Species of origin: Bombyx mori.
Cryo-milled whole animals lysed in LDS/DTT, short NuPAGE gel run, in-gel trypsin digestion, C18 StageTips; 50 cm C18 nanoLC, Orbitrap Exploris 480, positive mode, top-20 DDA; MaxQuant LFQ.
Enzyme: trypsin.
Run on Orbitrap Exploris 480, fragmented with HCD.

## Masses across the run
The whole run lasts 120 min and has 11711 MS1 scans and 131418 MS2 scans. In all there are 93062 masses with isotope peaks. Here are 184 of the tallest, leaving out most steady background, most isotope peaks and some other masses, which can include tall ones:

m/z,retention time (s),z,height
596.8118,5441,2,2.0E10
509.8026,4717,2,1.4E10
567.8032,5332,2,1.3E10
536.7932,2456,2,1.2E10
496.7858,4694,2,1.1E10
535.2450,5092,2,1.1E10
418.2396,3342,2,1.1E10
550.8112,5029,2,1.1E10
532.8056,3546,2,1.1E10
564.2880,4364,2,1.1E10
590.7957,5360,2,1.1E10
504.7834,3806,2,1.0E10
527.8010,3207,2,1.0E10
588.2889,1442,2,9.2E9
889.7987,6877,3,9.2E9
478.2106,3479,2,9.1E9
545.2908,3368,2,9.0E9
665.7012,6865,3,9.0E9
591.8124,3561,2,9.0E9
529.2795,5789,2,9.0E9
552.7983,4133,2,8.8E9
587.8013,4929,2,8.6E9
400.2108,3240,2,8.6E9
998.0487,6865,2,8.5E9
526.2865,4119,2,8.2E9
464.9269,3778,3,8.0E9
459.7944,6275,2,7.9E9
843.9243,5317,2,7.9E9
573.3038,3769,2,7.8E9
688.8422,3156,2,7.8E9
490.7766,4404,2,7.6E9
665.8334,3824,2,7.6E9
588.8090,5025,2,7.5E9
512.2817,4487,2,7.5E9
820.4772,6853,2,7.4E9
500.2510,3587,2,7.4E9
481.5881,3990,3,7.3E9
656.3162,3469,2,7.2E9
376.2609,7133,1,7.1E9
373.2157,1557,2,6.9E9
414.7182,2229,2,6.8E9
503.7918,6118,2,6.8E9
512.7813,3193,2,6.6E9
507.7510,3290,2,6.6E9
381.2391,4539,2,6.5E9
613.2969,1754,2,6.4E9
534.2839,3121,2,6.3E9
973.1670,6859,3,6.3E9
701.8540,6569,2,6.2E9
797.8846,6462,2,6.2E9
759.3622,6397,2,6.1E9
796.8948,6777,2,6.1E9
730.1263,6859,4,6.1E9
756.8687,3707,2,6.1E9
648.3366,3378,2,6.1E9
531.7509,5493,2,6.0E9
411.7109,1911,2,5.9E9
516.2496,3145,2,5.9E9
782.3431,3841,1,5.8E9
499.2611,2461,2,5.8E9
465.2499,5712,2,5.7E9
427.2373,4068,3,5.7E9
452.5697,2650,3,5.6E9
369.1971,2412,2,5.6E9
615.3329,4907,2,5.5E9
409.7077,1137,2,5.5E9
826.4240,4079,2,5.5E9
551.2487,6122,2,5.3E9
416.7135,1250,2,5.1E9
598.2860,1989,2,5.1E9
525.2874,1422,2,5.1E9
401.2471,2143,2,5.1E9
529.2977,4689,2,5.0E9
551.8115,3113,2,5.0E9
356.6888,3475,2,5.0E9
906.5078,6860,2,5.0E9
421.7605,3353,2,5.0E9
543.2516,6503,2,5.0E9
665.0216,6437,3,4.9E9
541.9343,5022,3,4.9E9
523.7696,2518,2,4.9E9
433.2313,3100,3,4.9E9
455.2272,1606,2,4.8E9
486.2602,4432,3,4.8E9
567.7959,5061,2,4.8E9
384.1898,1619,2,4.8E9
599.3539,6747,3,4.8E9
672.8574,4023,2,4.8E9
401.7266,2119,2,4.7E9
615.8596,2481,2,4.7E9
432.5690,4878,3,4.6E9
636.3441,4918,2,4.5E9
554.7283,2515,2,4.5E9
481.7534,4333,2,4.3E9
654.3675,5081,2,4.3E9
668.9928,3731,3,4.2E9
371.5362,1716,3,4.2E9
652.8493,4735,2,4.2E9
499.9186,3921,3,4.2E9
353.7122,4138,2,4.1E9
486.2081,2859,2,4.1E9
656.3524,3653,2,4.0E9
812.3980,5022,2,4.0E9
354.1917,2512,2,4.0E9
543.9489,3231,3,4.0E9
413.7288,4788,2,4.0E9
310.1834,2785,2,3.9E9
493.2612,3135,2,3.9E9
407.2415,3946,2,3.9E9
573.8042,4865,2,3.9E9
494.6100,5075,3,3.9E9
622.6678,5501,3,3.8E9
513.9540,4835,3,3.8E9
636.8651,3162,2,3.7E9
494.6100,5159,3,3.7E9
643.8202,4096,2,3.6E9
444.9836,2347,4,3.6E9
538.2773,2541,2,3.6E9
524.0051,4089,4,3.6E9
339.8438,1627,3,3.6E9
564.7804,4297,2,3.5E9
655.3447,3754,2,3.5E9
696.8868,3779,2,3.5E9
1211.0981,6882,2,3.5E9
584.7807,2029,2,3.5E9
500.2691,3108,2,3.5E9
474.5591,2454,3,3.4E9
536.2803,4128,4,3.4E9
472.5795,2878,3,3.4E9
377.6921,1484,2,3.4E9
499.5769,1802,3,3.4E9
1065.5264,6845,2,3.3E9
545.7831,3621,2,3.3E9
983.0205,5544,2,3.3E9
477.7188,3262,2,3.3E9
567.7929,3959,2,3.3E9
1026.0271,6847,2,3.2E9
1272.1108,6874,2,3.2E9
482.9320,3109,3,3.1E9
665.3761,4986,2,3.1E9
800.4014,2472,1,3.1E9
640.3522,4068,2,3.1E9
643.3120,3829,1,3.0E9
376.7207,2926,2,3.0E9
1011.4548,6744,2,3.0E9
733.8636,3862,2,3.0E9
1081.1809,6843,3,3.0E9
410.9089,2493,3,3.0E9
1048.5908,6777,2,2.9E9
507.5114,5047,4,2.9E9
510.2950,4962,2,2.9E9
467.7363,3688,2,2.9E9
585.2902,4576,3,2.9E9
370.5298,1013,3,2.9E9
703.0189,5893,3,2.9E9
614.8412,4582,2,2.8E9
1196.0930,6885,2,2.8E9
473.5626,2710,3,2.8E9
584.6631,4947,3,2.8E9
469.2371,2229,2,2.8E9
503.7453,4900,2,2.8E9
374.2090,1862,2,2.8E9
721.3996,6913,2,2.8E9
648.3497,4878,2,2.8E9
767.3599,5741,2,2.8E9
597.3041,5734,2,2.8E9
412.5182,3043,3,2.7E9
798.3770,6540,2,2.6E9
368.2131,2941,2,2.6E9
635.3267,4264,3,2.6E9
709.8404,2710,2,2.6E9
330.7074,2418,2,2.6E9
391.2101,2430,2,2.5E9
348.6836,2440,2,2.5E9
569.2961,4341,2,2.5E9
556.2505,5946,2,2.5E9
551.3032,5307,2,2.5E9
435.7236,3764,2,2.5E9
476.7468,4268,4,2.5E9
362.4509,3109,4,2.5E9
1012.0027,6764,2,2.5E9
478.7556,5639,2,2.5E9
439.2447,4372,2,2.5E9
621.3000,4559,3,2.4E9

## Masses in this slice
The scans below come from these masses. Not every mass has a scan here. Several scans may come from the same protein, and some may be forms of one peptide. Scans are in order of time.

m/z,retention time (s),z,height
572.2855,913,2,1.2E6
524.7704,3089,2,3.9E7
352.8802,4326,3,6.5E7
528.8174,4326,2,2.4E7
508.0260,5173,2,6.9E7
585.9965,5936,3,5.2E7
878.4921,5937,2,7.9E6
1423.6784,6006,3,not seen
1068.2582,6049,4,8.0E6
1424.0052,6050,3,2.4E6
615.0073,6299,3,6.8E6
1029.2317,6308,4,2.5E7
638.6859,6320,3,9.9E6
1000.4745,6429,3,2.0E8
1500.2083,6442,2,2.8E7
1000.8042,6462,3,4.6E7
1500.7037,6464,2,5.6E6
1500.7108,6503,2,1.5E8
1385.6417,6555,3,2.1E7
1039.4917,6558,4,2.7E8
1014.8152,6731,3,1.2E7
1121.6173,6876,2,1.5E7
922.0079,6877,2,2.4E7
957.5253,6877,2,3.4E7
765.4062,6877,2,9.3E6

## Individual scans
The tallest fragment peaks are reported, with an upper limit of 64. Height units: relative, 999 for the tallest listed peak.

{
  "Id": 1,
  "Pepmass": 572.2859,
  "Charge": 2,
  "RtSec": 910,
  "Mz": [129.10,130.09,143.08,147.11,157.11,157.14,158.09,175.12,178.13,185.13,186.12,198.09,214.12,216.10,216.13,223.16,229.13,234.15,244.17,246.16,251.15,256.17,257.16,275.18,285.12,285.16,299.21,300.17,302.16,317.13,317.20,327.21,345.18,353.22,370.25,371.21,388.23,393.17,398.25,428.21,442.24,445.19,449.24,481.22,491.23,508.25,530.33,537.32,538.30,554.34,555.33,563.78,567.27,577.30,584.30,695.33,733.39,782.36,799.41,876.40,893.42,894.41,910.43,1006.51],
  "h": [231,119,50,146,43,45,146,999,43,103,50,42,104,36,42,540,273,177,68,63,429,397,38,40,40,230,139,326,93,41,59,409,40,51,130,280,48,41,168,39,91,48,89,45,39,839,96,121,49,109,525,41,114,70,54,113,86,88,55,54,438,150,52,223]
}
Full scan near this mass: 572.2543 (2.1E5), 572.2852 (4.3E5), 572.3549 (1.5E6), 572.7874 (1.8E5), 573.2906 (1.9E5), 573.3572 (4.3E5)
Fragment assignments: 147.11 is y1 | 234.15 is y2 | 449.24 is y4 | 577.30 is y5 | 733.39 is y6 | 893.42 is y7 | 1006.51 is y8 | 251.15 is b2 | 567.27 is b4 | 695.33 is b5 | 782.36 is b6 | 910.43 is b7 | 129.10 is y1-H2O | 130.09 is y1-NH3 | 216.13 is y2-H2O | 345.18 is y3-NH3 | 876.40 is y7-NH3 | 393.17 is b3-H2O | 223.16 is a2 | 563.78 is precursor-NH3(2+) | 445.19 is int(C[+57.0215]K[+27.9949]Q)
Peptide: HLC[+57.0215]K[+27.9949]QSQSK
Match probability: 90%
Could also be: none found
Protein: Vitellogenin (VG, Q27309)

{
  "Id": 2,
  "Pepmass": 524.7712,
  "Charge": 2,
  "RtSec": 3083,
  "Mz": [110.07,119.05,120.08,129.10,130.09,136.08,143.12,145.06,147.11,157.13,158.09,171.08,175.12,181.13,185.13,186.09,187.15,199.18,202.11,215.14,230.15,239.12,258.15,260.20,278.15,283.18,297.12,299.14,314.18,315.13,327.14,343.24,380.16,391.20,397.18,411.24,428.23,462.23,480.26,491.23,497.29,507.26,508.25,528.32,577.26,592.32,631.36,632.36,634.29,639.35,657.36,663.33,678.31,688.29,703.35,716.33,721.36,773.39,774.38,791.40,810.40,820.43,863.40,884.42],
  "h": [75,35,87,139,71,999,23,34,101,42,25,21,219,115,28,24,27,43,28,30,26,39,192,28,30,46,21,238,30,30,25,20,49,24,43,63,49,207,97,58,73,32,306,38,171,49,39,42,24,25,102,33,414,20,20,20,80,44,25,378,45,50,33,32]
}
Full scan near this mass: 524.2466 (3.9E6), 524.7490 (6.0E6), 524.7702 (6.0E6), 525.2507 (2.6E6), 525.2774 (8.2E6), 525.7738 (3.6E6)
Fragment assignments: 175.12 is y1 | 391.20 is y3 | 462.23 is y4 | 577.26 is y5 | 678.31 is y6 | 791.40 is y7 | 145.06 is b2 | 258.15 is b3 | 158.09 is y1-NH3 | 773.39 is y7-H2O | 230.15 is a3
Peptide: SGILTDATDR
Match probability: 99%
Could also be: none found
Protein: Vitellogenin (VG, Q27309)

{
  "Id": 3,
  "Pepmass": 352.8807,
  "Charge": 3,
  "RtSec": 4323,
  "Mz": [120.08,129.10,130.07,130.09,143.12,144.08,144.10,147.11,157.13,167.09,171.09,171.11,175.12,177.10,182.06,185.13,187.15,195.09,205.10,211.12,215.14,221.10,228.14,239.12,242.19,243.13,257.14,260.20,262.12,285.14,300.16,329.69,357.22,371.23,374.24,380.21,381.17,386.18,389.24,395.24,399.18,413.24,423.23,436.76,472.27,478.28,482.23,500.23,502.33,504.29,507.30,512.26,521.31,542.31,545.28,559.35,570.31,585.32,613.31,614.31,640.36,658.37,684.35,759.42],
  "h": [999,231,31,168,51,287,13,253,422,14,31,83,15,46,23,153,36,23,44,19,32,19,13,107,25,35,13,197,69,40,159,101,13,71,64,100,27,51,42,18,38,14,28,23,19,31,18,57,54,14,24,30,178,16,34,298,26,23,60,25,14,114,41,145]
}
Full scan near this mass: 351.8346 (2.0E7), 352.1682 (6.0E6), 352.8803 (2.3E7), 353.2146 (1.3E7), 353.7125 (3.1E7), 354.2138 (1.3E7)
Fragment assignments: 147.11 is y1 | 260.20 is y2 | 374.24 is y3 | 521.31 is y4 | 658.37 is y5 | 329.69 is y5(2+) | 759.42 is y6 | 380.21 is y6(2+) | 436.76 is y7(2+) | 472.27 is y8(2+) | 185.13 is b2 | 129.10 is y1-H2O | 130.09 is y1-NH3 | 242.19 is y2-H2O | 357.22 is y3-NH3 | 504.29 is y4-NH3 | 157.13 is a2 | 187.15 is int(LT-CO) | 211.12 is int(TH-CO) | 215.14 is int(LT) | 221.10 is int(TH-H2O) | 228.14 is int(NL) | 239.12 is int(TH) | 257.14 is int(HF-CO) | 262.12 is int(FN) | 285.14 is int(HF) | 386.18 is int(THF) | 399.18 is int(HFN) | 423.23 is int(ALTH) | 500.23 is int(THFN) | 512.26 is int(HFNL) | 120.08 is imm. F
Peptide: IALTHFNLK
Match probability: 99%
Could also be: none found
Protein: Vitellogenin (VG, Q27309)

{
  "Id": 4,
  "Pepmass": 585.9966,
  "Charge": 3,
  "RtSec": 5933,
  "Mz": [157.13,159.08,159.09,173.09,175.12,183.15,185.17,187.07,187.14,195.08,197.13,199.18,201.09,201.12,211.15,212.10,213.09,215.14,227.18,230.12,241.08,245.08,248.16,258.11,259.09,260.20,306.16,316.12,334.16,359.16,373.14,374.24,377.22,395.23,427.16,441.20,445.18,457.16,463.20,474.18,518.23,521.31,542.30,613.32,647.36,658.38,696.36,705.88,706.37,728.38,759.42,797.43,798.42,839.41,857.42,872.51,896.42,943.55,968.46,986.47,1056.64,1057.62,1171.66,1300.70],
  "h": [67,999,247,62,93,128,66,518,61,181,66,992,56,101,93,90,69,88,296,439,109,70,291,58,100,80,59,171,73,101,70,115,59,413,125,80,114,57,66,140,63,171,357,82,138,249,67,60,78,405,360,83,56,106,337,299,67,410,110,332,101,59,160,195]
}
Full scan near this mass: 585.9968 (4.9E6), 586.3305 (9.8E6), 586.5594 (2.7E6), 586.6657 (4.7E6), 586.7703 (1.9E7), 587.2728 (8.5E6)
Relative to scan 3, the neutral mass is about 699.35 Da heavier. Recurring here: that scan's y2, y3, y4, y5 and y6.
Fragment assignments: 260.20 is y2 | 374.24 is y3 | 521.31 is y4 | 658.38 is y5 | 759.42 is y6 | 872.51 is y7 | 943.55 is y8 | 1056.64 is y9 | 1171.66 is y10 | 1300.70 is y11 | 227.18 is b2 | 705.88 is y12-H2O(2+) | 706.37 is y12-NH3(2+) | 199.18 is a2 | 359.16 is int(TQE) | 373.14 is int(QED) | 474.18 is int(TQED)
Peptide: LLTQEDIALTHFNLK
Match probability: 99%
Could also be: none found
Protein: Vitellogenin (VG, Q27309)

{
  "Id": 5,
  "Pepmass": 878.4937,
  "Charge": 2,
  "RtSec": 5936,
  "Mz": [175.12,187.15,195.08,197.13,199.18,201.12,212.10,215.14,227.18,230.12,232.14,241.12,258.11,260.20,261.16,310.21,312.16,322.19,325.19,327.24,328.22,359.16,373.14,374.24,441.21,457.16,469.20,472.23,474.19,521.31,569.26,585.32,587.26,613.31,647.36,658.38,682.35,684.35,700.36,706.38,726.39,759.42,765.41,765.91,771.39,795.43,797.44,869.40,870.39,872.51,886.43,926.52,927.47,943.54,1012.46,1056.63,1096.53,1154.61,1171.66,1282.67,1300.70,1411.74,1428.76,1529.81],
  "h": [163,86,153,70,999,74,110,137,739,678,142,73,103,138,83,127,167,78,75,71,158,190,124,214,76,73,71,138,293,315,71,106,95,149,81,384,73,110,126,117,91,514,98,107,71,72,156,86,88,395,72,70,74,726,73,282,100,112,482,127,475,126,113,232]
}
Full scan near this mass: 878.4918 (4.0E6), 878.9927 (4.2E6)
The same neutral mass as scan 4, at another charge and at about the same time. Shared peaks include that scan's y4, y5, y6, y7, y8, y9, y10 and y11.
Fragment assignments: 260.20 is y2 | 374.24 is y3 | 521.31 is y4 | 658.38 is y5 | 759.42 is y6 | 872.51 is y7 | 943.54 is y8 | 1056.63 is y9 | 1171.66 is y10 | 1300.70 is y11 | 1428.76 is y12 | 1529.81 is y13 | 765.41 is y13(2+) | 227.18 is b2 | 328.22 is b3 | 585.32 is b5 | 700.36 is b6 | 926.52 is y8-NH3 | 1411.74 is y12-NH3 | 706.38 is y12-NH3(2+) | 310.21 is b3-H2O | 682.35 is b6-H2O | 795.43 is b7-H2O | 199.18 is a2 | 187.15 is int(LT-CO) | 197.13 is int(LT-H2O) | 212.10 is int(TQ-H2O) | 215.14 is int(LT) | 230.12 is int(TQ) | 258.11 is int(QE) | 359.16 is int(TQE) | 373.14 is int(QED) | 474.19 is int(TQED) | 765.91 is y13(2+) 13C
Peptide: LLTQEDIALTHFNLK
Match probability: 99%
Could also be: none found
Protein: Vitellogenin (VG, Q27309)

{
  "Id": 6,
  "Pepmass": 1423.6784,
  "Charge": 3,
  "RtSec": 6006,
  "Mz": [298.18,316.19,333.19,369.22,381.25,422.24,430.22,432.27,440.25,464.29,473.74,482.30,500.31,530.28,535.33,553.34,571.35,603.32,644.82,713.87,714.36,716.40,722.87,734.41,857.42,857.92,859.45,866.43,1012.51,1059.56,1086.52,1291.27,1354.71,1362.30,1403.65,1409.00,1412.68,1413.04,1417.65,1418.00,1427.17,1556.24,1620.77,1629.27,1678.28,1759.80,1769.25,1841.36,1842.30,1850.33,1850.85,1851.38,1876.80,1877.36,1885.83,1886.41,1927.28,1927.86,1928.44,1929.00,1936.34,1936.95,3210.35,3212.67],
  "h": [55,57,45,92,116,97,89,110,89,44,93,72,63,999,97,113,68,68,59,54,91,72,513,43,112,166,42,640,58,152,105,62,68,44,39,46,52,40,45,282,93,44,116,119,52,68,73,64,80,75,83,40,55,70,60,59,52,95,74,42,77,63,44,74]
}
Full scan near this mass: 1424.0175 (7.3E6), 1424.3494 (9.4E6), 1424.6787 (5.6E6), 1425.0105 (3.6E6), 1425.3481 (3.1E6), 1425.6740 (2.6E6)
Fragment assignments: 432.27 is y3 | 859.45 is y7 | 430.22 is y7(2+) | 473.74 is y8(2+) | 1059.56 is y9 | 530.28 is y9(2+) | 644.82 is y11(2+) | 722.87 is y12(2+) | 866.43 is y15(2+) | 1629.27 is y28(2+) | 500.31 is b5 | 571.35 is b6 | 734.41 is b7 | 1012.51 is b9 | 713.87 is y12-H2O(2+) | 714.36 is y12-NH3(2+) | 857.42 is y15-H2O(2+) | 857.92 is y15-NH3(2+) | 1556.24 is y27-NH3(2+) | 1620.77 is y28-NH3(2+) | 1678.28 is y29-NH3(2+) | 1759.80 is y30-NH3(2+) | 381.25 is b4-H2O | 482.30 is b5-H2O | 553.34 is b6-H2O | 716.40 is b7-H2O | 1418.00 is precursor-NH3(3+) | 298.18 is int(LSP) | 316.19 is int(TIT)
Peptide: ALTITAYYDEYYNQQNSGILTDATDRNDLSPNSETRR
Match probability: 90%
Could also be: none found
Protein: Vitellogenin (VG, Q27309)

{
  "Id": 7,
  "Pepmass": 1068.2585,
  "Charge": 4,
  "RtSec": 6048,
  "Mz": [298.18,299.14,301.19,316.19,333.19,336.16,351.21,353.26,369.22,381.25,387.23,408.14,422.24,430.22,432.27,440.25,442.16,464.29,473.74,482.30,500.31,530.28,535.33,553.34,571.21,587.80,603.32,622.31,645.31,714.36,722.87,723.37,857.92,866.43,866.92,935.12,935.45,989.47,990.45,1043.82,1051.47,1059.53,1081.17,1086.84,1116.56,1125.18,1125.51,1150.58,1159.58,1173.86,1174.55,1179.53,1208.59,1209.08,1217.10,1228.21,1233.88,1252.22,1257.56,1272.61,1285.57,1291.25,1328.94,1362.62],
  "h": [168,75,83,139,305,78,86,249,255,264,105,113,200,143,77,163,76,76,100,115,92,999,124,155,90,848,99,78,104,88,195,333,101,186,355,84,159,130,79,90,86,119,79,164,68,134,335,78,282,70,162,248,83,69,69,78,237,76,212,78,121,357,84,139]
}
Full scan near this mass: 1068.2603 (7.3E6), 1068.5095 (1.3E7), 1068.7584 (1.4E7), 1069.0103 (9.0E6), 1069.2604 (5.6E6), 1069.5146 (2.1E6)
Compared with scan 6, the neutral mass is about 0.99 Da heavier. Shared peaks include that scan's b5, y3, y7(2+), y8(2+) and y9(2+). Moved by the same mass, divided by the ion's charge: that scan's y11(2+) to 645.31, y12(2+) to 723.37, y15(2+) to 866.92.
Fragment assignments: 432.27 is y3 | 430.22 is y7(2+) | 473.74 is y8(2+) | 530.28 is y9(2+) | 587.80 is y10(2+) | 645.31 is y11(2+) | 723.37 is y12(2+) | 866.92 is y15(2+) | 1116.56 is y20(2+) | 1217.10 is y22(2+) | 935.12 is y25(3+) | 989.47 is y26(3+) | 1043.82 is y27(3+) | 1086.84 is y28(3+) | 1125.18 is y29(3+) | 1179.53 is y30(3+) | 1233.88 is y31(3+) | 1257.56 is y32(3+) | 1291.25 is y33(3+) | 1328.94 is y34(3+) | 1362.62 is y35(3+) | 500.31 is b5 | 1272.61 is y11-NH3 | 714.36 is y12-H2O(2+) | 857.92 is y15-H2O(2+) | 1208.59 is y22-NH3(2+) | 381.25 is b4-H2O | 482.30 is b5-H2O | 553.34 is b6-H2O | 298.18 is int(LSP) | 316.19 is int(TIT) | 336.16 is int(TAY) | 387.23 is int(TITA) | 408.14 is int(YDE) | 442.16 is int(YYD) | 571.21 is int(YYDE) | 935.45 is y25(3+) 13C | 1125.51 is y29(3+) 13C
Peptide: ALTITAYYDEYYNQQNSGILTDATDRN[+0.9840]DLSPNSETRR
Match probability: 75%
Could also be: ALTITAYYDEYYNQQN[+0.9840]SGILTDATDRNDLSPNSETRR (confidence 15%)
The site of the modification is ambiguous.
Protein: Vitellogenin (VG, Q27309)

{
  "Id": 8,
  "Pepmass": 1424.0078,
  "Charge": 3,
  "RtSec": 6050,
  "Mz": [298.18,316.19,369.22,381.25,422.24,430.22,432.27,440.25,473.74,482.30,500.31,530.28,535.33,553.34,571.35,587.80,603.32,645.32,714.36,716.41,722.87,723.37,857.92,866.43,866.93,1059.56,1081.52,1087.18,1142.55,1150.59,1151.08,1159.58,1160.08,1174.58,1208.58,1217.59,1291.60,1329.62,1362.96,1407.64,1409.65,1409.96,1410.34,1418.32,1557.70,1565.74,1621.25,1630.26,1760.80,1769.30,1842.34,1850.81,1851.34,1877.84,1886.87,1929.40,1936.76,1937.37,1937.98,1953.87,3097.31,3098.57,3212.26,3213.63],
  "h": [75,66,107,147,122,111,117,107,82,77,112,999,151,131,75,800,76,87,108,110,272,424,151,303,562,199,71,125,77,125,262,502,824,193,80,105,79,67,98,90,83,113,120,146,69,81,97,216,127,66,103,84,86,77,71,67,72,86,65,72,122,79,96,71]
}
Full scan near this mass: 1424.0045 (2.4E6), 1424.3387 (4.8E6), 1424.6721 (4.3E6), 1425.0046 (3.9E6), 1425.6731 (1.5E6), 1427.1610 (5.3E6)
Against scan 6, the neutral mass is about 0.99 Da heavier. The peaks in common include scan 6's b5, b6, y3, y7(2+), y8(2+), y9 and y9(2+). Shifted by that mass, divided by the ion's charge: scan 6's y11(2+) to 645.32, y12(2+) to 723.37, y15(2+) to 866.93.
Fragment assignments: 432.27 is y3 | 430.22 is y7(2+) | 473.74 is y8(2+) | 1059.56 is y9 | 530.28 is y9(2+) | 1174.58 is y10 | 587.80 is y10(2+) | 645.32 is y11(2+) | 723.37 is y12(2+) | 866.93 is y15(2+) | 1160.08 is y21(2+) | 500.31 is b5 | 571.35 is b6 | 714.36 is y12-H2O(2+) | 857.92 is y15-H2O(2+) | 1151.08 is y21-H2O(2+) | 1208.58 is y22-NH3(2+) | 1621.25 is y28-NH3(2+) | 381.25 is b4-H2O | 482.30 is b5-H2O | 553.34 is b6-H2O | 716.41 is b7-H2O | 1418.32 is precursor-NH3(3+) | 298.18 is int(LSP) | 316.19 is int(TIT)
Peptide: ALTITAYYDEYYNQQNSGILTDATDRN[+0.9840]DLSPNSETRR
Match probability: 60%
Could also be: ALTITAYYDEYYNQQN[+0.9840]SGILTDATDRNDLSPNSETRR (confidence 20%)
The site of the modification is ambiguous.
Protein: Vitellogenin (VG, Q27309)

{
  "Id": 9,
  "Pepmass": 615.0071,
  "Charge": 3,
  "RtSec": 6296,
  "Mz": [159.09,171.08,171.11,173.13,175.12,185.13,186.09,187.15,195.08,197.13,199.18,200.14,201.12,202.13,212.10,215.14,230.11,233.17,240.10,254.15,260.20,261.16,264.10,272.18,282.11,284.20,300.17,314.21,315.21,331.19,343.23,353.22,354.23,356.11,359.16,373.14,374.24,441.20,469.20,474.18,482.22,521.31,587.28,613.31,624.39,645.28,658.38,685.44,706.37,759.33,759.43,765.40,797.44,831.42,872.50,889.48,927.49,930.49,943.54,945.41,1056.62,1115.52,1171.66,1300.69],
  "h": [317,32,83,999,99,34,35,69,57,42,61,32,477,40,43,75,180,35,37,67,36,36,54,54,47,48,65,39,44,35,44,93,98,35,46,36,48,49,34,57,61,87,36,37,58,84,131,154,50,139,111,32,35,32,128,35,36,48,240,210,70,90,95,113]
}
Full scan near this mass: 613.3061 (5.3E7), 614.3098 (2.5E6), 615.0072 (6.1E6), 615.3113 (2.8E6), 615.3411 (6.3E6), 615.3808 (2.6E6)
Compared with scan 5, the neutral mass is about 87.03 Da heavier. The peaks in common include scan 5's y4, y5, y7, y8, y9, y10, y11 and y13(2+). Moved by the same mass: that scan's b2 to 314.21 (b3 here).
Fragment assignments: 260.20 is y2 | 374.24 is y3 | 521.31 is y4 | 261.16 is y4(2+) | 658.38 is y5 | 872.50 is y7 | 943.54 is y8 | 1056.62 is y9 | 1171.66 is y10 | 1300.69 is y11 | 765.40 is y13(2+) | 201.12 is b2 | 314.21 is b3 | 706.37 is y12-NH3(2+) | 173.13 is a2 | 185.13 is int(IA) | 187.15 is int(LT-CO) | 197.13 is int(LT-H2O) | 212.10 is int(TQ-H2O) | 215.14 is int(LT) | 230.11 is int(TQ) | 359.16 is int(TQE) | 373.14 is int(QED) | 474.18 is int(TQED)
Peptide: SLLTQEDIALTHFNLK
Match probability: 99%
Could also be: none found
Protein: Vitellogenin (VG, Q27309)

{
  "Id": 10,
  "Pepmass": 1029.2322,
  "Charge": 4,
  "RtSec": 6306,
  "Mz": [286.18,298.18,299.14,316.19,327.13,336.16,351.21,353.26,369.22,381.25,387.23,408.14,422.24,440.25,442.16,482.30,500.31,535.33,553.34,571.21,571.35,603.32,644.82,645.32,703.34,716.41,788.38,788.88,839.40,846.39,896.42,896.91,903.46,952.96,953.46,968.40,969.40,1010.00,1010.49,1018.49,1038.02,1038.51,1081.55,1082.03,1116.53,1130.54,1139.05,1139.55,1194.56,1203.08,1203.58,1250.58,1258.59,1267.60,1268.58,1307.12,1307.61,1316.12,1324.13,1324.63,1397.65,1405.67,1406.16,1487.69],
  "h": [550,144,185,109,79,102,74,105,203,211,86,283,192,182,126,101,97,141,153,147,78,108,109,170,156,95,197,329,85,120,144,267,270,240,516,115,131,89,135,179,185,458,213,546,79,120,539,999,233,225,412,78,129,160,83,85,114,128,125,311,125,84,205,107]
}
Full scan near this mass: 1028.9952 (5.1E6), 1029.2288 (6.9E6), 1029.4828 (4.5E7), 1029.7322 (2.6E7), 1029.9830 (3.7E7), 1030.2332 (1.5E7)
Relative to scan 6, the neutral mass is about 155.11 Da lighter. Recurring here: that scan's b5 and b6. Moved by the same mass, divided by the ion's charge: scan 6's y12(2+) to 645.32 (y11(2+) here), y15(2+) to 788.88 (y14(2+) here).
Fragment assignments: 703.34 is y6 | 903.46 is y8 | 1018.49 is y9 | 645.32 is y11(2+) | 788.88 is y14(2+) | 846.39 is y15(2+) | 896.91 is y16(2+) | 953.46 is y17(2+) | 1010.00 is y18(2+) | 1038.51 is y19(2+) | 1082.03 is y20(2+) | 1139.05 is y21(2+) | 1203.08 is y22(2+) | 1324.13 is y24(2+) | 1405.67 is y25(2+) | 286.18 is b3 | 500.31 is b5 | 571.35 is b6 | 1487.69 is y13-H2O | 1130.54 is y21-NH3(2+) | 1194.56 is y22-NH3(2+) | 1258.59 is y23-NH3(2+) | 381.25 is b4-H2O | 482.30 is b5-H2O | 553.34 is b6-H2O | 716.41 is b7-H2O | 298.18 is int(LSP) | 299.14 is int(SPN) | 316.19 is int(TIT) | 336.16 is int(TAY) | 387.23 is int(TITA) | 442.16 is int(YYD) | 571.21 is int(YYDE) | 1139.55 is y21(2+) 13C | 1203.58 is y22(2+) 13C | 1324.63 is y24(2+) 13C | 1406.16 is y25(2+) 13C
Peptide: ALTITAYYDEYYNQQNSGILTDATDRN[+0.9840]DLSPNSETR
Match probability: 95%
Could also be: none found
Protein: Vitellogenin (VG, Q27309)

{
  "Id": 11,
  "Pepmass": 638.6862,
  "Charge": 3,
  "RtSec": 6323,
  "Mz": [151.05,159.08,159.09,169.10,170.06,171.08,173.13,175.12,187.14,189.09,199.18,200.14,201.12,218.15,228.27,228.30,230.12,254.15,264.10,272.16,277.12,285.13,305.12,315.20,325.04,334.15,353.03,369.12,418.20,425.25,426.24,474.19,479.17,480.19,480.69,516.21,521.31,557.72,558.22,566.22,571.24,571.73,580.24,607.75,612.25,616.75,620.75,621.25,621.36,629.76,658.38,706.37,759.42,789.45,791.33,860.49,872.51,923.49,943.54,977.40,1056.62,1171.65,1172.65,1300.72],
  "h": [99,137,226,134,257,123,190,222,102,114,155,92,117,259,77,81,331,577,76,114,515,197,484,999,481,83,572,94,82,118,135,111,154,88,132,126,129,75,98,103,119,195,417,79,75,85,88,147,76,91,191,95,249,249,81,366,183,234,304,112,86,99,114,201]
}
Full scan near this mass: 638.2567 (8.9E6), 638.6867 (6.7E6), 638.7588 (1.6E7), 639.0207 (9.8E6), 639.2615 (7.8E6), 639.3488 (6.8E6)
Compared with scan 9, the neutral mass is about 71.04 Da heavier. Recurring here: scan 9's y4, y5, y7, y8, y9 and y10. Shifted by that mass: that scan's b2 to 272.16 (b3 here).
Fragment assignments: 521.31 is y4 | 658.38 is y5 | 759.42 is y6 | 872.51 is y7 | 943.54 is y8 | 1056.62 is y9 | 1171.65 is y10 | 159.08 is b2 | 272.16 is b3 | 706.37 is y12-NH3(2+) | 254.15 is b3-H2O | 1172.65 is y10 13C
Peptide: ASLLTQEDIALTHFNLK
Match probability: 99%
Could also be: none found
Protein: Vitellogenin (VG, Q27309)

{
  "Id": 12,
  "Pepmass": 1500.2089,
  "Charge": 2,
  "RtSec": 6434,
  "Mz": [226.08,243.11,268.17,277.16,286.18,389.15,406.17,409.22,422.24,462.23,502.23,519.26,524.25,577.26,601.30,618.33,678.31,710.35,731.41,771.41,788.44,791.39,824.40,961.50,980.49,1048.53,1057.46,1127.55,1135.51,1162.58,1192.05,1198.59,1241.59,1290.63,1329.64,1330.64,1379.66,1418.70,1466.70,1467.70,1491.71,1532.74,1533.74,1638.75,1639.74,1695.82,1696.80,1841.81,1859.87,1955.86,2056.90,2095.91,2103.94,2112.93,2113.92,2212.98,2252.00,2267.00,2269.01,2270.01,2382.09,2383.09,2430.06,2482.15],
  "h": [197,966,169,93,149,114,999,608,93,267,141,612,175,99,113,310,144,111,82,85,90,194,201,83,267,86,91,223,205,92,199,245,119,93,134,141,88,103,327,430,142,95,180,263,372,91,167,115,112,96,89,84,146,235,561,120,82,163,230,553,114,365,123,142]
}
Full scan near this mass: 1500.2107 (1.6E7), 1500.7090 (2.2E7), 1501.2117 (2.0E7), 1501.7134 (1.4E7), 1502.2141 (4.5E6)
Against scan 2, this peptide measures about 1950.88 Da heavier. Shared peaks include scan 2's y4, y5, y6 and y7.
Fragment assignments: 462.23 is y4 | 577.26 is y5 | 678.31 is y6 | 791.39 is y7 | 961.50 is y9 | 1048.53 is y10 | 1162.58 is y11 | 1290.63 is y12 | 1418.70 is y13 | 1532.74 is y14 | 286.18 is b3 | 268.17 is b3-H2O | 1491.71 is precursor-NH3(2+)
Peptide: ALTITAYYDEYYNQQNSGILTDATDR
Match probability: 99%
Could also be: none found
Protein: Vitellogenin (VG, Q27309)

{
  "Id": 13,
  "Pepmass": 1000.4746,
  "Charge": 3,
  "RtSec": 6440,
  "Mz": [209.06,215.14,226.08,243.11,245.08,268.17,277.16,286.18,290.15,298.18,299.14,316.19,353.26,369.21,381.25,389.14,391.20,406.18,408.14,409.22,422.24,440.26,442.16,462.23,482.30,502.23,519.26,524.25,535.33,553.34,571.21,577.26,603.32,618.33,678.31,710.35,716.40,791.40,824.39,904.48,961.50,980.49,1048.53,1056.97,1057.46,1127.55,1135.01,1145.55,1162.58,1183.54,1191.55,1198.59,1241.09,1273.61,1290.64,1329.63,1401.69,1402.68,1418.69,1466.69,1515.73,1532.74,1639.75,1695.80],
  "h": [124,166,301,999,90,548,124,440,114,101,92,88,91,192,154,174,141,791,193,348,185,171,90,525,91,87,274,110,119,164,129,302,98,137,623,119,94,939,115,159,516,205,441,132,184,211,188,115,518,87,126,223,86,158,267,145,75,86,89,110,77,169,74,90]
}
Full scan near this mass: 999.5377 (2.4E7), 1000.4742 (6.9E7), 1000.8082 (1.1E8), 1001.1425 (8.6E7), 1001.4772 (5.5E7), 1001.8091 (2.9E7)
Same neutral mass as scan 12, at another charge and at about the same time. The peaks in common include that scan's y6, y7, y9, y10, y11, y12, y13 and y14.
Fragment assignments: 290.15 is y2 | 391.20 is y3 | 462.23 is y4 | 577.26 is y5 | 678.31 is y6 | 791.40 is y7 | 904.48 is y8 | 961.50 is y9 | 1048.53 is y10 | 1162.58 is y11 | 1290.64 is y12 | 1418.69 is y13 | 1532.74 is y14 | 1695.80 is y15 | 286.18 is b3 | 1145.55 is y11-NH3 | 1273.61 is y12-NH3 | 1515.73 is y14-NH3 | 268.17 is b3-H2O | 381.25 is b4-H2O | 482.30 is b5-H2O | 553.34 is b6-H2O | 716.40 is b7-H2O | 215.14 is int(LT) | 243.11 is int(NQ) | 245.08 is int(DE) | 298.18 is int(TIT-H2O) | 316.19 is int(TIT) | 406.18 is int(YNQ) | 408.14 is int(YDE) | 442.16 is int(YYD) | 571.21 is int(YYDE)
Peptide: ALTITAYYDEYYNQQNSGILTDATDR
Match probability: 99%
Could also be: none found
Protein: Vitellogenin (VG, Q27309)

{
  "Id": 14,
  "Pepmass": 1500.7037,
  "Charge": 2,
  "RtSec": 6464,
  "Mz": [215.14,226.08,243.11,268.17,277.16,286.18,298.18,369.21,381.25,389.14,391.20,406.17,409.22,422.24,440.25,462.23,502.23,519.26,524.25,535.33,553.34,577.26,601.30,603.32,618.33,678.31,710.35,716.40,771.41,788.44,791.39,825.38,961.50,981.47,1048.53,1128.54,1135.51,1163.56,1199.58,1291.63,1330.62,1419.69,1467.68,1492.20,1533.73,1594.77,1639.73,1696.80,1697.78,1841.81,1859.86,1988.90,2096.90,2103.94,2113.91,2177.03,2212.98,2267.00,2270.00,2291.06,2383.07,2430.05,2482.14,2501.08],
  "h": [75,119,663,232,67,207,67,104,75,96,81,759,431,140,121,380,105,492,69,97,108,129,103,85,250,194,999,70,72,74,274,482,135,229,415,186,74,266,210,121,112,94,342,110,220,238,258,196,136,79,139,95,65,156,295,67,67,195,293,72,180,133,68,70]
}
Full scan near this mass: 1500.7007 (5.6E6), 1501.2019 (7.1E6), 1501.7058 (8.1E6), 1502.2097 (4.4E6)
Compared with scan 12, the neutral mass is about 0.99 Da heavier. Shared peaks include that scan's b3, y4, y5, y6, y7, y9 and y10. Moved by the same mass: that scan's y11 to 1163.56, y12 to 1291.63, y13 to 1419.69, y14 to 1533.73.
Fragment assignments: 391.20 is y3 | 462.23 is y4 | 577.26 is y5 | 678.31 is y6 | 791.39 is y7 | 961.50 is y9 | 1048.53 is y10 | 1163.56 is y11 | 1291.63 is y12 | 1419.69 is y13 | 710.35 is y13(2+) | 1533.73 is y14 | 1696.80 is y15 | 1859.86 is y16 | 1988.90 is y17 | 2103.94 is y18 | 2267.00 is y19 | 2430.05 is y20 | 2501.08 is y21 | 286.18 is b3 | 1467.68 is b12 | 2096.90 is b18 | 268.17 is b3-H2O | 381.25 is b4-H2O | 553.34 is b6-H2O | 716.40 is b7-H2O | 1492.20 is precursor-NH3(2+) | 215.14 is int(LT) | 243.11 is int(NQ) | 406.17 is int(YNQ)
Peptide: ALTITAYYDEYYNQQN[+0.9840]SGILTDATDR
Match probability: 99%
Could also be: none found
Protein: Vitellogenin (VG, Q27309)

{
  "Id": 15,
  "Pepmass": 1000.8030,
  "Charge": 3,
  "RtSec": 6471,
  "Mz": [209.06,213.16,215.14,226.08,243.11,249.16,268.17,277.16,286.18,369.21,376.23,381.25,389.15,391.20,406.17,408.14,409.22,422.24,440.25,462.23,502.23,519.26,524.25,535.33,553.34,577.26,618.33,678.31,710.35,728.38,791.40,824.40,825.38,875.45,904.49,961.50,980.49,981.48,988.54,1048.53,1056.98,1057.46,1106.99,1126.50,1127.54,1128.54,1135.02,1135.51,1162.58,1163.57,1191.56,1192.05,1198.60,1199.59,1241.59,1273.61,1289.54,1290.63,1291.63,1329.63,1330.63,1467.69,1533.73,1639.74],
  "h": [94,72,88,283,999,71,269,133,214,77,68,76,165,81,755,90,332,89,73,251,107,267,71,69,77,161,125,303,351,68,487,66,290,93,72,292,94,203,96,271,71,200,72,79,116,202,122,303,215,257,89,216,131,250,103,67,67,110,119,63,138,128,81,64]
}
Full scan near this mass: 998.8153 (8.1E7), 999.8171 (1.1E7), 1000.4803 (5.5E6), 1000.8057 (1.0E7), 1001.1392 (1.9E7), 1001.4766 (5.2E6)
Same neutral mass as scan 14, at another charge and at about the same time. Recurring here: that scan's y6, y7, y9, y10, y11, y12, y13(2+) and y14.
Fragment assignments: 391.20 is y3 | 462.23 is y4 | 577.26 is y5 | 678.31 is y6 | 791.40 is y7 | 904.49 is y8 | 961.50 is y9 | 1048.53 is y10 | 1163.57 is y11 | 1291.63 is y12 | 710.35 is y13(2+) | 1533.73 is y14 | 286.18 is b3 | 1467.69 is b12 | 1273.61 is y12-H2O | 268.17 is b3-H2O | 381.25 is b4-H2O | 553.34 is b6-H2O | 406.17 is int(YNQ)
Peptide: ALTITAYYDEYYNQQN[+0.9840]SGILTDATDR
Match probability: 55%
Could also be: ALTITAYYDEYYN[+0.9840]QQNSGILTDATDR (confidence 25%); ALTITAYYDEYYNQQ[+0.9840]NSGILTDATDR (confidence 10%); ALTITAYYDEYYNQ[+0.9840]QNSGILTDATDR (confidence 5%)
The site of the modification is ambiguous.
Protein: Vitellogenin (VG, Q27309)

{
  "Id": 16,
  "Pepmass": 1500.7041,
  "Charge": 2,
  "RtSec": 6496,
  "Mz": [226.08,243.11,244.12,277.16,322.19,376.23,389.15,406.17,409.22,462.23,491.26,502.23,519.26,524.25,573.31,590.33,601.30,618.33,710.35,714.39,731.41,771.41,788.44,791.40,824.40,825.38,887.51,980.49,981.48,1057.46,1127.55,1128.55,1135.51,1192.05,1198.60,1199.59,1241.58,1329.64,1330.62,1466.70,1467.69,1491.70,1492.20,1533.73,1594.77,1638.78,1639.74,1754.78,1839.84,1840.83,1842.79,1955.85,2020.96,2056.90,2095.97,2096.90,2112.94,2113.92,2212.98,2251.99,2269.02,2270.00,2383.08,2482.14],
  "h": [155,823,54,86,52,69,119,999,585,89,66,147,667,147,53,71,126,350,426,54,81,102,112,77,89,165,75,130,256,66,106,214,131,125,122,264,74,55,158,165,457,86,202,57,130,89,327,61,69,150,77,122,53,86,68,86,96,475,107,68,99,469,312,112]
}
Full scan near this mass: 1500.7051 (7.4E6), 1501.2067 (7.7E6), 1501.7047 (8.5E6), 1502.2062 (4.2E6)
The same neutral mass and time as scan 14, whose b12, b18, y4, y7, y13(2+) and y14 are here too. So it is probably the same peptide, although on its own this scan gives no match.
Fragment assignments: nothing assigned
Peptide: no peptide assigned

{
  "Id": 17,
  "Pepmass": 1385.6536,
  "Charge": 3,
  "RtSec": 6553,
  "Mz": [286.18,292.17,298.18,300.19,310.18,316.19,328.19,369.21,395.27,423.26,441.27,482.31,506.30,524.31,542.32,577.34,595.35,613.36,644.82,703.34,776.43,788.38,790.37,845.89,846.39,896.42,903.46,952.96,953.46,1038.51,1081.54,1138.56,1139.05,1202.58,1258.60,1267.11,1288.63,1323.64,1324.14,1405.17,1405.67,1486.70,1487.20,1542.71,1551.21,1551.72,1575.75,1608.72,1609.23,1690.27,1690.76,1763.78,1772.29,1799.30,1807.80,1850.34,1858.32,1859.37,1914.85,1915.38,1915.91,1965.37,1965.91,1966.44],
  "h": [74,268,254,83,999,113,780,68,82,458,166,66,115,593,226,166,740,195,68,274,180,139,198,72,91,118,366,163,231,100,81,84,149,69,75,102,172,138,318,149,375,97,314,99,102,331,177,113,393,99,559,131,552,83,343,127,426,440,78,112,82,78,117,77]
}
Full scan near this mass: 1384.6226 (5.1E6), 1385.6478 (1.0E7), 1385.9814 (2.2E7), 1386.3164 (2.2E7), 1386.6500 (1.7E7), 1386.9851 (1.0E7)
Fragment assignments: 703.34 is y6 | 790.37 is y7 | 903.46 is y8 | 1288.63 is y11 | 644.82 is y11(2+) | 1575.75 is y14 | 788.38 is y14(2+) | 1690.76 is y15 | 845.89 is y15(2+) | 896.42 is y16(2+) | 952.96 is y17(2+) | 1081.54 is y20(2+) | 1138.56 is y21(2+) | 1202.58 is y22(2+) | 1323.64 is y24(2+) | 1405.17 is y25(2+) | 1486.70 is y26(2+) | 1551.21 is y27(2+) | 1608.72 is y28(2+) | 1690.27 is y29(2+) | 328.19 is b3 | 441.27 is b4 | 542.32 is b5 | 613.36 is b6 | 776.43 is b7 | 1542.71 is y27-NH3(2+) | 310.18 is b3-H2O | 423.26 is b4-H2O | 524.31 is b5-H2O | 595.35 is b6-H2O | 300.19 is a3 | 286.18 is int(ITA) | 298.18 is int(LSP) | 316.19 is int(TIT) | 846.39 is y15(2+) 13C | 953.46 is y17(2+) 13C | 1139.05 is y21(2+) 13C | 1324.14 is y24(2+) 13C | 1405.67 is y25(2+) 13C | 1487.20 is y26(2+) 13C | 1551.72 is y27(2+) 13C | 1609.23 is y28(2+) 13C
Peptide: [+42.0106]-ALTITAYYDEYYNQQNSGILTDATDRNDLSPNSETR
Match probability: 90%
Could also be: none found
Protein: Vitellogenin (VG, Q27309)

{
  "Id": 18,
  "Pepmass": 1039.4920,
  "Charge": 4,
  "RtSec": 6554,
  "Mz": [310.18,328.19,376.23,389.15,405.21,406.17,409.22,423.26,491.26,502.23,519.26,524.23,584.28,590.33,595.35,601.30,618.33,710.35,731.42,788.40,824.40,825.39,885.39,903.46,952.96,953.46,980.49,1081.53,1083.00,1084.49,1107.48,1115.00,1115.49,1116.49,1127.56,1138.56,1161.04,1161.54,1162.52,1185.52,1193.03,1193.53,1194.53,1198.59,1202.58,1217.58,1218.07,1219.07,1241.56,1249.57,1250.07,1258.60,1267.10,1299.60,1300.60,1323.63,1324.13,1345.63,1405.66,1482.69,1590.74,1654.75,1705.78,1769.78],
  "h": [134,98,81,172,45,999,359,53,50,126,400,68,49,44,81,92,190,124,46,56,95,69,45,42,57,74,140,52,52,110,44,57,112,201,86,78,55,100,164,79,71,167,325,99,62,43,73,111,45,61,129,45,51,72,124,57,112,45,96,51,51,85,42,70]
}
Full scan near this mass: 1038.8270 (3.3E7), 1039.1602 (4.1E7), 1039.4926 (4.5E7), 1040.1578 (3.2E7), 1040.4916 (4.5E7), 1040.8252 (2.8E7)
Fragment assignments: 405.21 is y3 | 903.46 is y8 | 952.96 is y17(2+) | 1081.53 is y20(2+) | 1138.56 is y21(2+) | 1202.58 is y22(2+) | 1323.63 is y24(2+) | 328.19 is b3 | 1115.49 is y10-NH3 | 310.18 is b3-H2O | 423.26 is b4-H2O | 595.35 is b6-H2O | 953.46 is y17(2+) 13C | 1324.13 is y24(2+) 13C
Peptide: [+42.0106]-ALTITAYYDEYYNQQNSGILTDATDRNDLSPNSETR
Match probability: 30%
Could also be: none found
Protein: Vitellogenin (VG, Q27309), if the peptide is right

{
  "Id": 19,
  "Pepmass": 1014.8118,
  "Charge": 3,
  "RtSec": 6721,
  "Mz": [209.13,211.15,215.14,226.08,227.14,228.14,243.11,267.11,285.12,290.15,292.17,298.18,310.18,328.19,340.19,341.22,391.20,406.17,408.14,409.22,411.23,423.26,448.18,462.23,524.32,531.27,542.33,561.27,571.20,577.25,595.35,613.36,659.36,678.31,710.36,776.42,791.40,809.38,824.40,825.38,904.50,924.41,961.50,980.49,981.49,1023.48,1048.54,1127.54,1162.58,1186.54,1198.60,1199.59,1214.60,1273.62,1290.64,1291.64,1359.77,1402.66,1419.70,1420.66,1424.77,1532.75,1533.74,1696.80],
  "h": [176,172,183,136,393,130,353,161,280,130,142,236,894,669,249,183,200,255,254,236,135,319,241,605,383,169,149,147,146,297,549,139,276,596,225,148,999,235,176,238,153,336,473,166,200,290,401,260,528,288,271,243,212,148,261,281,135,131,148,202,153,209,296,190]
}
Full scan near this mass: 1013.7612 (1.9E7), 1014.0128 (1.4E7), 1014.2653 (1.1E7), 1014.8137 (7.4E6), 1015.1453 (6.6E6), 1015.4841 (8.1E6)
Fragment assignments: nothing assigned
Peptide: unknown

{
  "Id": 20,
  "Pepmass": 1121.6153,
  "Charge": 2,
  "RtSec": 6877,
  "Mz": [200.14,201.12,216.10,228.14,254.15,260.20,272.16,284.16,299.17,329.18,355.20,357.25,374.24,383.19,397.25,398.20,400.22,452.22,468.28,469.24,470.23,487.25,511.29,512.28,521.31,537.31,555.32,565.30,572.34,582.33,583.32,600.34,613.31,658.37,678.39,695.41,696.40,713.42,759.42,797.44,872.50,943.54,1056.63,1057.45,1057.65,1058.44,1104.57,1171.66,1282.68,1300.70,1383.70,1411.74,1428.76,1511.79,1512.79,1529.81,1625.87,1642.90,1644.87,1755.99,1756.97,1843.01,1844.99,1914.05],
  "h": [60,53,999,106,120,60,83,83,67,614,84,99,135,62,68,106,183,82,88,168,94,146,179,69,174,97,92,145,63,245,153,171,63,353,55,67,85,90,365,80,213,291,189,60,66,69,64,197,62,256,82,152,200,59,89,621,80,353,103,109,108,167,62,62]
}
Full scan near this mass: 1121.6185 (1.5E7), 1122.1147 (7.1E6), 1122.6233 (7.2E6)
Relative to scan 11, this peptide measures about 328.18 Da heavier. Recurring here: that scan's y4, y5, y6, y7, y8, y9 and y10. Shifted by that mass: scan 11's b2 to 487.25 (b5 here), b3 to 600.34 (b6 here).
Fragment assignments: 260.20 is y2 | 374.24 is y3 | 521.31 is y4 | 658.37 is y5 | 759.42 is y6 | 872.50 is y7 | 943.54 is y8 | 1056.63 is y9 | 1171.66 is y10 | 1300.70 is y11 | 1428.76 is y12 | 1529.81 is y13 | 1642.90 is y14 | 1755.99 is y15 | 1843.01 is y16 | 1914.05 is y17 | 216.10 is b2 | 329.18 is b3 | 400.22 is b4 | 487.25 is b5 | 600.34 is b6 | 713.42 is b7 | 1411.74 is y12-NH3 | 1511.79 is y13-H2O | 1512.79 is y13-NH3 | 1625.87 is y14-NH3 | 383.19 is b4-NH3 | 469.24 is b5-H2O | 470.23 is b5-NH3 | 582.33 is b6-H2O | 695.41 is b7-H2O | 696.40 is b7-NH3 | 797.44 is b8-NH3 | 572.34 is a6 | 200.14 is int(NL-CO) | 201.12 is int(SL) | 228.14 is int(NL) | 254.15 is int(LAS-H2O) | 272.16 is int(LAS) | 299.17 is int(NLA)
Peptide: TNLASLLTQEDIALTHFNLK
Match probability: 99%
Could also be: none found
Protein: Vitellogenin (VG, Q27309)

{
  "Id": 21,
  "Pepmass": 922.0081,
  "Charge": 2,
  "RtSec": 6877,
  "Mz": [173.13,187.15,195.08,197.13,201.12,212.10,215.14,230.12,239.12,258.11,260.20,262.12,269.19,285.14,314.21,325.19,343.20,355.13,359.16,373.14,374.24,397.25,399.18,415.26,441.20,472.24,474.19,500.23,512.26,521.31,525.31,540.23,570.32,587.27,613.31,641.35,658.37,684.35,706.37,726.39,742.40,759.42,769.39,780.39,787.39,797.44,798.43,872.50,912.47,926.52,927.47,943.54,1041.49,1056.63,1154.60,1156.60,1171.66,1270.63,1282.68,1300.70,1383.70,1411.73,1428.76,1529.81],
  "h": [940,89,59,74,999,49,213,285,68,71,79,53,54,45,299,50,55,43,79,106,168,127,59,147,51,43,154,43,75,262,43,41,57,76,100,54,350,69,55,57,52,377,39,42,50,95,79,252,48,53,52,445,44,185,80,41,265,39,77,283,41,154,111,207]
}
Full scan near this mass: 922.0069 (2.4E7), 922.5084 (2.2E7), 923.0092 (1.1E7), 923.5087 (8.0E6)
Same neutral mass as scan 9, in a different charge state, but 10 min later. The peaks in common include scan 9's y3, y4, y5, y7, y8, y9, y10 and y11.
Fragment assignments: 260.20 is y2 | 374.24 is y3 | 521.31 is y4 | 658.37 is y5 | 759.42 is y6 | 872.50 is y7 | 943.54 is y8 | 1056.63 is y9 | 1171.66 is y10 | 1300.70 is y11 | 1428.76 is y12 | 1529.81 is y13 | 201.12 is b2 | 314.21 is b3 | 415.26 is b4 | 787.39 is b7 | 641.35 is y5-NH3 | 926.52 is y8-NH3 | 1282.68 is y11-H2O | 1411.73 is y12-NH3 | 706.37 is y12-NH3(2+) | 397.25 is b4-H2O | 525.31 is b5-H2O | 173.13 is a2 | 187.15 is int(LT-CO) | 197.13 is int(LT-H2O) | 212.10 is int(TQ-H2O) | 215.14 is int(LT) | 230.12 is int(TQ) | 239.12 is int(TH) | 258.11 is int(QE) | 262.12 is int(FN) | 285.14 is int(HF) | 325.19 is int(LTQ-H2O) | 343.20 is int(LTQ) | 355.13 is int(QED-H2O) | 359.16 is int(TQE) | 373.14 is int(QED) | 399.18 is int(HFN) | 472.24 is int(LTQE) | 474.19 is int(TQED) | 500.23 is int(THFN) | 512.26 is int(HFNL)
Peptide: SLLTQEDIALTHFNLK
Match probability: 99%
Could also be: none found
Protein: Vitellogenin (VG, Q27309)

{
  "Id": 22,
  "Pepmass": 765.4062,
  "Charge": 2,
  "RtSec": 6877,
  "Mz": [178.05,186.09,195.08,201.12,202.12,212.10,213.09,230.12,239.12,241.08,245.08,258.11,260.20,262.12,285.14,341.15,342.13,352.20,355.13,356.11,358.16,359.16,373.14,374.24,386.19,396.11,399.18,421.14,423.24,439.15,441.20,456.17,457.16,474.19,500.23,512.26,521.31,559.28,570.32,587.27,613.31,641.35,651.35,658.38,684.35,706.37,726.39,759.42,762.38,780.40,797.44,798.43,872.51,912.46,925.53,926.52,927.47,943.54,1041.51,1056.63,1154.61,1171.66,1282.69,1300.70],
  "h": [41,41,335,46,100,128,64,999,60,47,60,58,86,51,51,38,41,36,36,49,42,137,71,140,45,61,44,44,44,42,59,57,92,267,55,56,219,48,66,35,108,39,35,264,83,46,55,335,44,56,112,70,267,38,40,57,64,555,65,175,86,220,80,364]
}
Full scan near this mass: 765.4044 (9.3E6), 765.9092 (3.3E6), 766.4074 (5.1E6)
Relative to scan 4, this peptide measures about 226.17 Da lighter. The peaks in common include that scan's y4, y5, y6, y7, y8, y9, y10 and y11.
Fragment assignments: 260.20 is y2 | 374.24 is y3 | 521.31 is y4 | 658.38 is y5 | 759.42 is y6 | 872.51 is y7 | 943.54 is y8 | 1056.63 is y9 | 1171.66 is y10 | 1300.70 is y11 | 230.12 is b2 | 359.16 is b3 | 474.19 is b4 | 587.27 is b5 | 641.35 is y5-NH3 | 925.53 is y8-H2O | 926.52 is y8-NH3 | 1282.69 is y11-H2O | 706.37 is y12-NH3(2+) | 212.10 is b2-H2O | 213.09 is b2-NH3 | 341.15 is b3-H2O | 342.13 is b3-NH3 | 456.17 is b4-H2O | 457.16 is b4-NH3 | 202.12 is a2 | 559.28 is a5 | 239.12 is int(TH) | 245.08 is int(ED) | 258.11 is int(QE) | 262.12 is int(FN) | 285.14 is int(HF) | 352.20 is int(LTH) | 355.13 is int(QED-H2O) | 358.16 is int(EDI) | 373.14 is int(QED) | 386.19 is int(THF) | 399.18 is int(HFN) | 500.23 is int(THFN) | 512.26 is int(HFNL)
Peptide: TQEDIALTHFNLK
Match probability: 99%
Could also be: none found
Protein: Vitellogenin (VG, Q27309)

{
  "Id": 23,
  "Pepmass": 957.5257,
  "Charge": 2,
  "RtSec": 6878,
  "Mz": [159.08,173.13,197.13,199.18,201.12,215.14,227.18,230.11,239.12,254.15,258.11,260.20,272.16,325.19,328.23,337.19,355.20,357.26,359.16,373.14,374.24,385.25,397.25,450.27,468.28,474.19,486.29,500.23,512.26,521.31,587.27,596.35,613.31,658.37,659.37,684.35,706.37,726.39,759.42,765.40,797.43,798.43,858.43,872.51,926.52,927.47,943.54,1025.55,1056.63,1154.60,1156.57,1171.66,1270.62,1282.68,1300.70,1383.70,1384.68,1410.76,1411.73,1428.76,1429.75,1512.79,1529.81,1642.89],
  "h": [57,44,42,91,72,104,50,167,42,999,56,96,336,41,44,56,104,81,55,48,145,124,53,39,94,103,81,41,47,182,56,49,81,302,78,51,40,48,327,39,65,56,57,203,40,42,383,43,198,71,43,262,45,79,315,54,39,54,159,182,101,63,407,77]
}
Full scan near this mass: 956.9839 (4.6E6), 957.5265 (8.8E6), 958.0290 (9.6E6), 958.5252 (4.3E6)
Same neutral mass as scan 11, at another charge, but 9 min later. Shared peaks include scan 11's b3, y4, y5, y6, y7, y8, y9 and y10.
Fragment assignments: 260.20 is y2 | 374.24 is y3 | 521.31 is y4 | 658.37 is y5 | 759.42 is y6 | 872.51 is y7 | 943.54 is y8 | 1056.63 is y9 | 1171.66 is y10 | 1300.70 is y11 | 1428.76 is y12 | 1529.81 is y13 | 765.40 is y13(2+) | 1642.89 is y14 | 159.08 is b2 | 272.16 is b3 | 385.25 is b4 | 486.29 is b5 | 858.43 is b8 | 926.52 is y8-NH3 | 1282.68 is y11-H2O | 1410.76 is y12-H2O | 1411.73 is y12-NH3 | 706.37 is y12-NH3(2+) | 1512.79 is y13-NH3 | 254.15 is b3-H2O | 468.28 is b5-H2O | 173.13 is int(SL-CO) | 197.13 is int(LT-H2O) | 199.18 is int(LL-CO) | 201.12 is int(SL) | 215.14 is int(LT) | 227.18 is int(LL) | 230.11 is int(TQ) | 239.12 is int(TH) | 258.11 is int(QE) | 359.16 is int(TQE) | 373.14 is int(QED) | 474.19 is int(TQED) | 500.23 is int(THFN) | 512.26 is int(HFNL)
Peptide: ASLLTQEDIALTHFNLK
Match probability: 99%
Could also be: none found
Protein: Vitellogenin (VG, Q27309)

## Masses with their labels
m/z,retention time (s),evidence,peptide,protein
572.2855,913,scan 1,HLC[+57.0215]K[+27.9949]QSQSK,VG
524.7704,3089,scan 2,SGILTDATDR,VG
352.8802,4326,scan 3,IALTHFNLK,VG
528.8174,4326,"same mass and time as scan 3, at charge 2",IALTHFNLK,VG
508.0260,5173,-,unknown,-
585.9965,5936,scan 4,LLTQEDIALTHFNLK,VG
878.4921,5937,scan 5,LLTQEDIALTHFNLK,VG
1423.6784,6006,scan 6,ALTITAYYDEYYNQQNSGILTDATDRNDLSPNSETRR,VG
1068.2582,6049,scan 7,ALTITAYYDEYYNQQNSGILTDATDRN[+0.9840]DLSPNSETRR (site uncertain),VG
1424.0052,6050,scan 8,ALTITAYYDEYYNQQNSGILTDATDRN[+0.9840]DLSPNSETRR (site uncertain),VG
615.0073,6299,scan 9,SLLTQEDIALTHFNLK,VG
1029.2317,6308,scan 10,ALTITAYYDEYYNQQNSGILTDATDRN[+0.9840]DLSPNSETR,VG
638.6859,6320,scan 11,ASLLTQEDIALTHFNLK,VG
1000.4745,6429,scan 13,ALTITAYYDEYYNQQNSGILTDATDR,VG
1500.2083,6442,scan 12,ALTITAYYDEYYNQQNSGILTDATDR,VG
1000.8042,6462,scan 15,ALTITAYYDEYYNQQN[+0.9840]SGILTDATDR (site uncertain),VG
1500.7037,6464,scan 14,ALTITAYYDEYYNQQN[+0.9840]SGILTDATDR,VG
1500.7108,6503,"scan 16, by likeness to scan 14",ALTITAYYDEYYNQQN[+0.9840]SGILTDATDR,VG
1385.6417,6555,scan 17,[+42.0106]-ALTITAYYDEYYNQQNSGILTDATDRNDLSPNSETR,VG
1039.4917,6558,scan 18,[+42.0106]-ALTITAYYDEYYNQQNSGILTDATDRNDLSPNSETR (only a guess),"VG, if the peptide is right"
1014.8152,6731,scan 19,unknown,-
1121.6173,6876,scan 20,TNLASLLTQEDIALTHFNLK,VG
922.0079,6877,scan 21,SLLTQEDIALTHFNLK,VG
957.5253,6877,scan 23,ASLLTQEDIALTHFNLK,VG
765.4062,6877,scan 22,TQEDIALTHFNLK,VG

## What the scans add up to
- Scans 1, 2, 3, 4, 5, 6, 7, 8, 9, 10, 11, 12, 13, 14, 15, 17, 20, 21, 22 and 23: 11 peptides of Vitellogenin (VG, Q27309). These scans cover residues 1119-1184 of its 1782 residues. Scan 18 may belong here too.